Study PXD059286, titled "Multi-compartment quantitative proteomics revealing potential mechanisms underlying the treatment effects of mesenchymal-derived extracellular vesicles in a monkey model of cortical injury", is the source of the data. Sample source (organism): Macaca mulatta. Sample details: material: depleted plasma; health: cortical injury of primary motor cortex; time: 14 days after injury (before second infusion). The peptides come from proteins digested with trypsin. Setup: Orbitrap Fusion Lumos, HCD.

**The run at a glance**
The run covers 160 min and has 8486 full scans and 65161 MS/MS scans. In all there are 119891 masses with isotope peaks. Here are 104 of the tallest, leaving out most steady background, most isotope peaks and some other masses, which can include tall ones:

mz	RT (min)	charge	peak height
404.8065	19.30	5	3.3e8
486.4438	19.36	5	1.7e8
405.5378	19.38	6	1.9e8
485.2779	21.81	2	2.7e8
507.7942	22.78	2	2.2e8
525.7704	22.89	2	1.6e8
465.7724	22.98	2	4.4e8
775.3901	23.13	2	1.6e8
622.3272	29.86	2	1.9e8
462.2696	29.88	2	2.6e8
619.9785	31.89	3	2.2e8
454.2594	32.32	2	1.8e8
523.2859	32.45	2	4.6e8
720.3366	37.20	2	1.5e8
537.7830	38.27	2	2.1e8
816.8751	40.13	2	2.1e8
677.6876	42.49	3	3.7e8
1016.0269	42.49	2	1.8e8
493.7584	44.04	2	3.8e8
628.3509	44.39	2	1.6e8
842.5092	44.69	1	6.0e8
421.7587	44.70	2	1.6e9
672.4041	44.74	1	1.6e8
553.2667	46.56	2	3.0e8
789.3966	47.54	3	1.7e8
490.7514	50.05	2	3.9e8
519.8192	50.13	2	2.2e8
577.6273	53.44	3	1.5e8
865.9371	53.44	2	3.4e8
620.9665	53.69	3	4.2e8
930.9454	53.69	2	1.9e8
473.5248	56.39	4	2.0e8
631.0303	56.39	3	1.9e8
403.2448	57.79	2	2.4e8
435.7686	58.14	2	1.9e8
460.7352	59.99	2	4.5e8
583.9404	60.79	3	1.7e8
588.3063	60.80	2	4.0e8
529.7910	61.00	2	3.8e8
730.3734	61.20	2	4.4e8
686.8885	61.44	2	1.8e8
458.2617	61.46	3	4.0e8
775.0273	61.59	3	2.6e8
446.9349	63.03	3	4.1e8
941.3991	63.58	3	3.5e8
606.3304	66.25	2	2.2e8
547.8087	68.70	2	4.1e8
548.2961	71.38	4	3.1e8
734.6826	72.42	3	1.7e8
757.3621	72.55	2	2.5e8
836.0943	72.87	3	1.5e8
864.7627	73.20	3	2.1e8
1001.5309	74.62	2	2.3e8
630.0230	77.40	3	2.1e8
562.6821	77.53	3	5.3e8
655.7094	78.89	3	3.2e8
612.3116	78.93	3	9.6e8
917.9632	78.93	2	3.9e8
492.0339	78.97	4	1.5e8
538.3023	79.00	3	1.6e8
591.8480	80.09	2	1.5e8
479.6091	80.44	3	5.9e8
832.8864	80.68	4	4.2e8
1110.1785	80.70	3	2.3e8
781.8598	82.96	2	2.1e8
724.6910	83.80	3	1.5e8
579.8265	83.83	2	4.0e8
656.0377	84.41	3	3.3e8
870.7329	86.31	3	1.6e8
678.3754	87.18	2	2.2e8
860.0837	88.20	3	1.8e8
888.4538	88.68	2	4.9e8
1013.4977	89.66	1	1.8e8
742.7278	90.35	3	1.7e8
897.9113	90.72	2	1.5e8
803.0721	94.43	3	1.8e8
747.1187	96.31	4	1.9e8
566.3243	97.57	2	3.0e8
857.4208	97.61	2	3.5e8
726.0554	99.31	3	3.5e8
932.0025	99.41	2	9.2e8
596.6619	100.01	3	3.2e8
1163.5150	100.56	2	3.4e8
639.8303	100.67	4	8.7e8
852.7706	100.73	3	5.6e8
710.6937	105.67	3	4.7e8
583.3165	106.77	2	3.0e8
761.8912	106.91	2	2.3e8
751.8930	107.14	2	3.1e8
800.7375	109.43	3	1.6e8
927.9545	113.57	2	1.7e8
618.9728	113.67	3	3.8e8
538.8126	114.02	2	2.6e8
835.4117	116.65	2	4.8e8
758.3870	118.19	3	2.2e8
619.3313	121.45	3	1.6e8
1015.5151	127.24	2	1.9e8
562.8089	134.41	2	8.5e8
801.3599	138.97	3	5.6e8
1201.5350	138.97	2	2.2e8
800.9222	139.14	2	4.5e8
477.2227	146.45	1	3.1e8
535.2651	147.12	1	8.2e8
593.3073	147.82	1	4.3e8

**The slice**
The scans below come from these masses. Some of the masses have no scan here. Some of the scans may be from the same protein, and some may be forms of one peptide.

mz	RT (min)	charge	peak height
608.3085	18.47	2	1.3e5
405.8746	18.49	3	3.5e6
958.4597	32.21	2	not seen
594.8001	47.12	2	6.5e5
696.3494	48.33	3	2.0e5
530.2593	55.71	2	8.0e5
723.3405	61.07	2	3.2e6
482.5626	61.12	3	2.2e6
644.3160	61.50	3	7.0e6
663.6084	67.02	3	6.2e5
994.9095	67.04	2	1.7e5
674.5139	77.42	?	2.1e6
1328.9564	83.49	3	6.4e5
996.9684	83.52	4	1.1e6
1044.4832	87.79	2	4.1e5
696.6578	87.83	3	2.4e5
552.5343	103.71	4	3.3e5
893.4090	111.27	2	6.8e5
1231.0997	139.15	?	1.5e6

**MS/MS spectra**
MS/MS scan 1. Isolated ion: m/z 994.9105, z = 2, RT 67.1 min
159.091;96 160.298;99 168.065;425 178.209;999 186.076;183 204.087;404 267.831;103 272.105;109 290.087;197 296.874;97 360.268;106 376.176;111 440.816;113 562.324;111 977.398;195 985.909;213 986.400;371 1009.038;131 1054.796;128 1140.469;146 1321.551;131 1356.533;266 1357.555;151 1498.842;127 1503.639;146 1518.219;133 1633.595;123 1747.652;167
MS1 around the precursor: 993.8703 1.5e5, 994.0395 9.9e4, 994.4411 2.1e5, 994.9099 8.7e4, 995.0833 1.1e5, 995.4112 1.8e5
Call: QLDEFSEYMRTHGC(+57.02)ES (0.90)
Source protein: Complement C3 (LOC714514, A0A1D5QCC0)
Labelled peaks: y8 977.398; parent-H2O(2+) 985.909; parent-NH3(2+) 986.400; y9 1140.469; y11 1356.533; y14 1747.652

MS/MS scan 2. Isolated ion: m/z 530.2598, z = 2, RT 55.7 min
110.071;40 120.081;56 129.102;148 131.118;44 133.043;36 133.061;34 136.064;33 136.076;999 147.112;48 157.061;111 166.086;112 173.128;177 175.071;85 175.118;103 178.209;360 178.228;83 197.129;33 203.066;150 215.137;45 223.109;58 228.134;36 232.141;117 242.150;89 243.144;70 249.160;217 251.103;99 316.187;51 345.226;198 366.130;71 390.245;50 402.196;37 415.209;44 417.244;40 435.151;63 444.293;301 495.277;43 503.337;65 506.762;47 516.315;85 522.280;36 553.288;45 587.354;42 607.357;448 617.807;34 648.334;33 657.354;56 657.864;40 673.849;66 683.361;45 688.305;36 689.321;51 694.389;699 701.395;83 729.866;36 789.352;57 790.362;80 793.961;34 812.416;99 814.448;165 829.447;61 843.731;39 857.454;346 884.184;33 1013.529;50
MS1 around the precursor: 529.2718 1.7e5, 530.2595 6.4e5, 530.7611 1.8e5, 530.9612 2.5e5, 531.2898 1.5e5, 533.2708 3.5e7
Call: SDYSYVLGR (0.99)
Source protein: Complement C3 (LOC714514, A0A1D5QCC0)
Labelled peaks: Imm-Y 136.076; a2 175.071; y1 175.118; b2 203.066; int(YS-CO) 223.109; y2 232.141; int(YS) 251.103; y3 345.226; b3 366.130; b4-H2O 435.151; y4 444.293; y5 607.357; y6 694.389; y7 857.454

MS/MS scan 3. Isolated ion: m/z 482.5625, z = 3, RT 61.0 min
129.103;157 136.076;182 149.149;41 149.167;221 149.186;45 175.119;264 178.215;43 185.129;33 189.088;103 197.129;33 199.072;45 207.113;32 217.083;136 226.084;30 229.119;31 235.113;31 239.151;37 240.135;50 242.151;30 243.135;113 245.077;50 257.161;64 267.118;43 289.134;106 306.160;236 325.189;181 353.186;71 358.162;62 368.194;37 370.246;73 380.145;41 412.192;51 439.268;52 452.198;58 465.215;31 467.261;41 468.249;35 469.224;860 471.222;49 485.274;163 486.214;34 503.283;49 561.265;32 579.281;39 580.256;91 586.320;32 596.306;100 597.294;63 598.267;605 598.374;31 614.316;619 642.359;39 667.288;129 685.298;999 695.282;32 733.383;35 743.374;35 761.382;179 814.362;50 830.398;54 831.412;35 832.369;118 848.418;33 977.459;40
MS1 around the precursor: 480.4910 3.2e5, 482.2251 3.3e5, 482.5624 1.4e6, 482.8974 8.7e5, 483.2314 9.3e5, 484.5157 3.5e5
Call: KQLDEFSEYMR (0.99)
Source protein: Complement C3 (LOC714514, A0A1D5QCC0)
Labelled peaks: Imm-Y 136.076; y1 175.119; int(SE-CO) 189.088; int(SE-H2O) 199.072; int(SE) 217.083; int(LD) 229.119; y3(2+) 235.113; b2-H2O 239.151; b2-NH3 240.135; int(QL) 242.151; int(DE) 245.077; b2 257.161; y2-NH3 289.134; y2 306.160; int(LDE) 358.162; b3 370.246; int(SEY) 380.145; y3-NH3 452.198; b4-H2O 467.261; b4-NH3 468.249; y3 469.224; b4 485.274; y4-H2O 580.256; a5 586.320; b5-H2O 596.306; b5-NH3 597.294; y4 598.267; b5 614.316; y5-H2O 667.288; y5 685.298; b6-H2O 743.374; b6 761.382; y6-H2O 814.362; b7-H2O 830.398; y6 832.369; b7 848.418; b8 977.459

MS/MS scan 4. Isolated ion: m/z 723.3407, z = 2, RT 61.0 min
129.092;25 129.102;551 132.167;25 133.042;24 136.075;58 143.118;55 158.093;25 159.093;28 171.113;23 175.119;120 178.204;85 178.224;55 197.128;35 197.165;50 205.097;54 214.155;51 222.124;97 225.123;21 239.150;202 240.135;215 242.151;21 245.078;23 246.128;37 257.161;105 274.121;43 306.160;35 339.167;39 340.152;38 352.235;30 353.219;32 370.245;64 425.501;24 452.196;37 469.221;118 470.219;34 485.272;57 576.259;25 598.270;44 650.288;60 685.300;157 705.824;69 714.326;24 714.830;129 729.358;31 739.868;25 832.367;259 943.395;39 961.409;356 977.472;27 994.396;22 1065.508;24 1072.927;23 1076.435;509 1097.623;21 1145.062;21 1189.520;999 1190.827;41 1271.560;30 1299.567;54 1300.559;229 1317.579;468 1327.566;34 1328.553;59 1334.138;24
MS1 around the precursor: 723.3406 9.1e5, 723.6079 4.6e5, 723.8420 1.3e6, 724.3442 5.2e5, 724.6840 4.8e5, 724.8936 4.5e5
Same neutral mass as scan 3, at another charge and at about the same time. Recurring here: that scan's b3, b4, y1, y2, y3, y4, y5 and y6.
Call: KQLDEFSEYMR (0.99)
Source protein: Complement C3 (LOC714514, A0A1D5QCC0)
Labelled peaks: Imm-Y 136.075; y1-NH3 158.093; y1 175.119; int(QL-CO) 214.155; b2-H2O 239.150; b2-NH3 240.135; int(QL) 242.151; int(DE) 245.078; b2 257.161; y2 306.160; b3-H2O 352.235; b3-NH3 353.219; b3 370.245; y3-NH3 452.196; y3 469.221; b4 485.272; y4 598.270; y10-H2O(2+) 650.288; y5 685.300; parent-NH3(2+) 714.830; y6 832.367; y7-H2O 943.395; y7 961.409; y8 1076.435; y9 1189.520; b10 1271.560; y10-H2O 1299.567; y10-NH3 1300.559; y10 1317.579

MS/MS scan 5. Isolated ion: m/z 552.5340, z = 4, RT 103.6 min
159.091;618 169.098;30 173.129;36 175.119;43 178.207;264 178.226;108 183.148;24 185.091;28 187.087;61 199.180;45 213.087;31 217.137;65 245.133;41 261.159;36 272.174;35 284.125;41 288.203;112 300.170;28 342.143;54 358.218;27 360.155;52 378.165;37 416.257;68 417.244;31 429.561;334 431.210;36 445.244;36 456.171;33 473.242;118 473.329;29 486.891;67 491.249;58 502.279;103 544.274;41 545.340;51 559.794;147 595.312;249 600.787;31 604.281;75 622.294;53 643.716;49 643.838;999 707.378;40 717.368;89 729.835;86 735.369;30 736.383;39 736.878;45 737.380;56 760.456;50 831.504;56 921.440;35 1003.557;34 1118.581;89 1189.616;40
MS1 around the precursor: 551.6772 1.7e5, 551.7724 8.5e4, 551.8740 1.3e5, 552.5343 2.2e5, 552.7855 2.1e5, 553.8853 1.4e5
Call: ETFLMLWPADGDASKKELR (0.99)
Source protein: Complement C3 (LOC714514, A0A1D5QCC0)
Labelled peaks: Imm-W 159.091; int(PA) 169.098; y1 175.119; b2-H2O 213.087; int(LM-CO) 217.137; int(LM) 245.133; int(FL) 261.159; int(LW-CO) 272.174; int(PAD) 284.125; y2 288.203; int(LW) 300.170; int(LML) 358.218; b3-H2O 360.155; b3 378.165; y7(2+) 416.257; y3 417.244; y12(3+) 429.561; int(MLW) 431.210; int(PADGD) 456.171; b4-H2O 473.242; b4 491.249; y9(2+) 502.279; y4 545.340; y10(2+) 559.794; y11(2+) 595.312; b5-H2O 604.281; b5 622.294; y12(2+) 643.838; a6 707.378; b6-H2O 717.368; b6 735.369; y13(2+) 736.878; y13(2+) isotope 737.380; y7 831.504; y9 1003.557; y10 1118.581; y11 1189.616

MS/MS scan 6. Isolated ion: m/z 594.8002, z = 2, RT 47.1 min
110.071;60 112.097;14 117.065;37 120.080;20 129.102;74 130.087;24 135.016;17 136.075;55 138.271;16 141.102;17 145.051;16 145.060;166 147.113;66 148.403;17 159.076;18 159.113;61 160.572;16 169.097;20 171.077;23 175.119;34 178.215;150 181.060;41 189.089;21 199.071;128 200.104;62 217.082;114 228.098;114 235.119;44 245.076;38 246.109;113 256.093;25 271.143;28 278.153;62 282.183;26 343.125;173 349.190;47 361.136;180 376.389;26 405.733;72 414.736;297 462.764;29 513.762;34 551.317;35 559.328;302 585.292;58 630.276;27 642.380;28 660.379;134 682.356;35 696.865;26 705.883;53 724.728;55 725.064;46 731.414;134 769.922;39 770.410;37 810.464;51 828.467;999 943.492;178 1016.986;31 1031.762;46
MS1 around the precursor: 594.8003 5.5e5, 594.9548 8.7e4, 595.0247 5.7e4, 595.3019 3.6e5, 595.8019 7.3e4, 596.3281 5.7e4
Call: SGTDPATPLAMK (0.99)
Source protein: Complement C3 (LOC714514, A0A1D5QCC0)
Labelled peaks: a2 117.065; y1-H2O 129.102; y1-NH3 130.087; int(PA-CO) 141.102; b2 145.060; y1 147.113; int(GT) 159.076; int(PA) 169.097; int(TD-CO) 189.089; int(TD-H2O) 199.071; int(TD) 217.082; b3-H2O 228.098; b3 246.109; y2 278.153; int(PLA) 282.183; b4-H2O 343.125; y3 349.190; b4 361.136; y8-H2O(2+) 405.733; y8(2+) 414.736; int(PATPLA) 551.317; y5 559.328; b7 630.276; y6 660.379; y7 731.414; y8 828.467; y9 943.492

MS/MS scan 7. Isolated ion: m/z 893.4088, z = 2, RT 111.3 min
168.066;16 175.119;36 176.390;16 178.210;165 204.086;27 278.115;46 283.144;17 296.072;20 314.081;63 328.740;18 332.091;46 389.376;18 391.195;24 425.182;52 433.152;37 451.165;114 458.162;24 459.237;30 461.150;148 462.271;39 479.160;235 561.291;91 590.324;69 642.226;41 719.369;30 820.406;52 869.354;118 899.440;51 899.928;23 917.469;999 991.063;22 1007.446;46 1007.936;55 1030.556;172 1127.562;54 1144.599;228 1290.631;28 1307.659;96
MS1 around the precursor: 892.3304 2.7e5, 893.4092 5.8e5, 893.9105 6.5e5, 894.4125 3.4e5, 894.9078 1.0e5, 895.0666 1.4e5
Call: C(+39.99)STFYNLPTEQSSLR (0.70); or anything else (0.30)
Source protein: Complement C3 (LOC714514, A0A1D5QCC0), if the peptide is right
Labelled peaks: y1 175.119; int(YN) 278.115; b3-H2O 314.081; b3 332.091; int(YNL) 391.195; int(FYN) 425.182; a4 451.165; y8(2+) 459.237; b4-H2O 461.150; y4 462.271; b4 479.160; y5 590.324; b5 642.226; y6 719.369; y7 820.406; b7 869.354; y8 917.469; y9 1030.556; y10-NH3 1127.562; y10 1144.599; y11-NH3 1290.631; y11 1307.659

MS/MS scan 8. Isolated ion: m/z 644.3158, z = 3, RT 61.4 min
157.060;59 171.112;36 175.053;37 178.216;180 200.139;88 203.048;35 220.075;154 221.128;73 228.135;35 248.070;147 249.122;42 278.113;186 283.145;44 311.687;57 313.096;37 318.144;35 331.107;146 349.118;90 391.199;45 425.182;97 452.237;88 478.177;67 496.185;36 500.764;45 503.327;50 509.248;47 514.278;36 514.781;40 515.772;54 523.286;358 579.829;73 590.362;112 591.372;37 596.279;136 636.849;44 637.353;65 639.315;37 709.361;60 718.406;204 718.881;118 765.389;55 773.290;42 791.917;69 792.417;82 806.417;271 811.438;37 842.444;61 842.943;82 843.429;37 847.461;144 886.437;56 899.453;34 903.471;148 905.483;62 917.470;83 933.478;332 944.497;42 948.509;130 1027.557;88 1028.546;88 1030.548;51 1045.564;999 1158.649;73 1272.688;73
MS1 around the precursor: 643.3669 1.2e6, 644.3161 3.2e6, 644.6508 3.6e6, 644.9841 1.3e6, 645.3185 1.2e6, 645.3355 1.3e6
Call: C(+57.02)STFYNLPTEQSSLRK (0.99)
Source protein: Complement C3 (LOC714514, A0A1D5QCC0)
Labelled peaks: y3-NH3(2+) 200.139; a2 220.075; int(TF-CO) 221.128; int(NL) 228.135; b2 248.070; int(TF) 249.122; int(YN) 278.113; b3-H2O 331.107; b3 349.118; int(YNL) 391.199; int(FYN) 425.182; b4-H2O 478.177; b4 496.185; y4 503.327; y9-H2O(2+) 514.278; y9-H2O(2+) isotope 514.781; y9(2+) 523.286; y10(2+) 579.829; y5 590.362; y11(2+) 636.849; y11(2+) isotope 637.353; b6 773.290; y13(2+) 791.917; y13(2+) isotope 792.417; y14(2+) 842.444; y14(2+) isotope 842.943; y7 847.461; y8 948.509; y9-H2O 1027.557; y9-NH3 1028.546; y9 1045.564; y10 1158.649; y11 1272.688

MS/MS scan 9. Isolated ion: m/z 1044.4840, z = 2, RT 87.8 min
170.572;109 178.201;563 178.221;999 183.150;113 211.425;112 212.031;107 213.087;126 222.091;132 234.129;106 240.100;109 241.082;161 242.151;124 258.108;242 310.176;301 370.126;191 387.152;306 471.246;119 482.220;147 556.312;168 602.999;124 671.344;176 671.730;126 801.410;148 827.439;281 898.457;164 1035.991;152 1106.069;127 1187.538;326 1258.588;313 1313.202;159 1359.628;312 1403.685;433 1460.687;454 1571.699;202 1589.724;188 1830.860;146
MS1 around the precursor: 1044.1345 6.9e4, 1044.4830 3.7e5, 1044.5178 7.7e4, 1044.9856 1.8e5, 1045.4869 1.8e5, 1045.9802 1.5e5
Call: QEELQTTAC(+57.02)EAGVDFVYK (0.99)
Source protein: Complement C3 (LOC714514, A0A1D5QCC0)
Labelled peaks: b2-H2O 240.100; b2-NH3 241.082; int(LQ) 242.151; b2 258.108; y2 310.176; b3-NH3 370.126; b3 387.152; b4-H2O 482.220; y4 556.312; y5 671.344; y7 827.439; y8 898.457; y10 1187.538; y11 1258.588; y12 1359.628; y13 1460.687; y14-NH3 1571.699; y16 1830.860

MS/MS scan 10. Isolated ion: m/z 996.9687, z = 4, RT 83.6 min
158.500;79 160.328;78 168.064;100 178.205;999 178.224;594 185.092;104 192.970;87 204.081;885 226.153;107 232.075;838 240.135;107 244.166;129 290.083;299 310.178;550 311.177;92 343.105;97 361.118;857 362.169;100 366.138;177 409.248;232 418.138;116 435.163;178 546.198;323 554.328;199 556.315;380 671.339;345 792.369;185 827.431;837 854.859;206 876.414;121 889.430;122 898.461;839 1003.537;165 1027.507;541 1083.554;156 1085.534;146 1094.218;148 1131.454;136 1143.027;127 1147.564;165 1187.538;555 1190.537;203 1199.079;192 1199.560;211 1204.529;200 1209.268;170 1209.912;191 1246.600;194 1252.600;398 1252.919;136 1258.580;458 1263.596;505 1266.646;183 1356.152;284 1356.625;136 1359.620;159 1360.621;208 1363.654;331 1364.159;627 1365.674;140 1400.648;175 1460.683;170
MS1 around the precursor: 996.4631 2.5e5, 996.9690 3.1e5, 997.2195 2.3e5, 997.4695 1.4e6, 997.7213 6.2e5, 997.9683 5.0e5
Against scan 9, this peptide measures about 1896.89 Da heavier. The peaks in common include scan 9's y4, y5, y7, y8, y10, y11, y12 and y13.
Call: C(+57.02)AEGQC(+57.02)PSLQKPSGQLRQEELQTTAC(+57.02)EAGVDFVYK (0.99)
Source protein: Complement C3 (LOC714514, A0A1D5QCC0)
Labelled peaks: int(PS) 185.092; a2 204.081; int(KP) 226.153; b2 232.075; int(C(+57.02)E) 290.083; y2 310.178; b3-H2O 343.105; b3 361.118; int(VDF) 362.169; y3 409.248; b4 418.138; b5 546.198; int(PSLQK) 554.328; y4 556.315; y5 671.339; y7 827.431; y8 898.461; y9 1027.507; b10 1131.454; y10 1187.538; b21-NH3(2+) 1190.537; b21(2+) 1199.079; y11 1258.580; b12 1356.625; y12 1359.620; y12 isotope 1360.621; y24(2+) 1363.654; b24(2+) 1364.159; y13 1460.683

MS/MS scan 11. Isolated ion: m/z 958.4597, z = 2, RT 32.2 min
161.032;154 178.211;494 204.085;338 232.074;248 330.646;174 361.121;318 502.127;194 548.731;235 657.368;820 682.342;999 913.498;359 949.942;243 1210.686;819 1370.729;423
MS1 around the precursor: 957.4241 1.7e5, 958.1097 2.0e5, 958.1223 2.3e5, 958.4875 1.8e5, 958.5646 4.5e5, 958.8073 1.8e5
Call: C(+57.02)AEGQC(+57.02)PSLQKPSGQLR (0.90)
Source protein: Complement C3 (LOC714514, A0A1D5QCC0)
Labelled peaks: b2 232.074; b3 361.121; y6 657.368; parent-NH3(2+) 949.942; y11 1210.686; y12 1370.729

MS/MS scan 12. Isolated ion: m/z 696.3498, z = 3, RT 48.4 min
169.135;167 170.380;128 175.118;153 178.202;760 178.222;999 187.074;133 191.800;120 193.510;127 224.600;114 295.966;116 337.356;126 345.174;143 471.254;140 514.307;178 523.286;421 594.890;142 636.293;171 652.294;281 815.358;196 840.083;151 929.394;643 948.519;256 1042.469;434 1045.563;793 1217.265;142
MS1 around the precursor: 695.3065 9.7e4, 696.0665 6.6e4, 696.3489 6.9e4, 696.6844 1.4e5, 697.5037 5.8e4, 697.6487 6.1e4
Against scan 8, this peptide measures about 156.10 Da heavier. Recurring here: scan 8's y8, y9 and y9(2+). Shifted by that mass: that scan's b4 to 652.294 (b5 here), b6 to 929.394 (b7 here).
Call: RC(+57.02)STFYNLPTEQSSLRK (0.90)
Source protein: Complement C3 (LOC714514, A0A1D5QCC0)
Labelled peaks: y9(2+) 523.286; b5 652.294; b6 815.358; b7 929.394; y8 948.519; b8 1042.469; y9 1045.563

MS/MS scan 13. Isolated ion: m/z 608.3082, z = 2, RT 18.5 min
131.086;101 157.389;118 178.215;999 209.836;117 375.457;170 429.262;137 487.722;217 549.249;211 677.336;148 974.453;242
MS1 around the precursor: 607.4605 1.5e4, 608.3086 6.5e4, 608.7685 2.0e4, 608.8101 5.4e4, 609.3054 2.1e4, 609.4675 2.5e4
Call: KIC(+57.02)HKDVC(+57.02)R (0.90)
Source protein: Complement C3 (LOC714514, A0A1D5QCC0)
Labelled peaks: y7(2+) 487.722; y4 549.249; y5 677.336

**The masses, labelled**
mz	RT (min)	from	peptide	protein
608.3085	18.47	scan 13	KIC(+57.02)HKDVC(+57.02)R	Complement C3 (A0A1D5QCC0)
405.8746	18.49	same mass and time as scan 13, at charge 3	KIC(+57.02)HKDVC(+57.02)R	Complement C3 (A0A1D5QCC0)
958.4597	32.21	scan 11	C(+57.02)AEGQC(+57.02)PSLQKPSGQLR	Complement C3 (A0A1D5QCC0)
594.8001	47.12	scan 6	SGTDPATPLAMK	Complement C3 (A0A1D5QCC0)
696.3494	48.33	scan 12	RC(+57.02)STFYNLPTEQSSLRK	Complement C3 (A0A1D5QCC0)
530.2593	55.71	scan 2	SDYSYVLGR	Complement C3 (A0A1D5QCC0)
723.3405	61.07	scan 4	KQLDEFSEYMR	Complement C3 (A0A1D5QCC0)
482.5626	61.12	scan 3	KQLDEFSEYMR	Complement C3 (A0A1D5QCC0)
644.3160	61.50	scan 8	C(+57.02)STFYNLPTEQSSLRK	Complement C3 (A0A1D5QCC0)
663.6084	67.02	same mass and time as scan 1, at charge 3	QLDEFSEYMRTHGC(+57.02)ES	Complement C3 (A0A1D5QCC0)
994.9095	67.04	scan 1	QLDEFSEYMRTHGC(+57.02)ES	Complement C3 (A0A1D5QCC0)
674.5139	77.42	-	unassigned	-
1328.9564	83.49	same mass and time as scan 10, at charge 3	C(+57.02)AEGQC(+57.02)PSLQKPSGQLRQEELQTTAC(+57.02)EAGVDFVYK	Complement C3 (A0A1D5QCC0)
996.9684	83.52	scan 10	C(+57.02)AEGQC(+57.02)PSLQKPSGQLRQEELQTTAC(+57.02)EAGVDFVYK	Complement C3 (A0A1D5QCC0)
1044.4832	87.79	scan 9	QEELQTTAC(+57.02)EAGVDFVYK	Complement C3 (A0A1D5QCC0)
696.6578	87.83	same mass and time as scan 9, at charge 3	QEELQTTAC(+57.02)EAGVDFVYK	Complement C3 (A0A1D5QCC0)
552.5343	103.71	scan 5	ETFLMLWPADGDASKKELR	Complement C3 (A0A1D5QCC0)
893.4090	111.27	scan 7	C(+39.99)STFYNLPTEQSSLR (uncertain)	Complement C3 (A0A1D5QCC0), if the peptide is right
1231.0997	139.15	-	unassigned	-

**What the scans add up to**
- Scans 1, 2, 3, 4, 5, 6, 8, 9, 10, 11, 12 and 13: 11 peptides of Complement C3 (LOC714514, A0A1D5QCC0). These scans cover residues 1572-1631, 1658-1669 and 1703-1747 of its 1747 residues. Scan 7 may belong here too.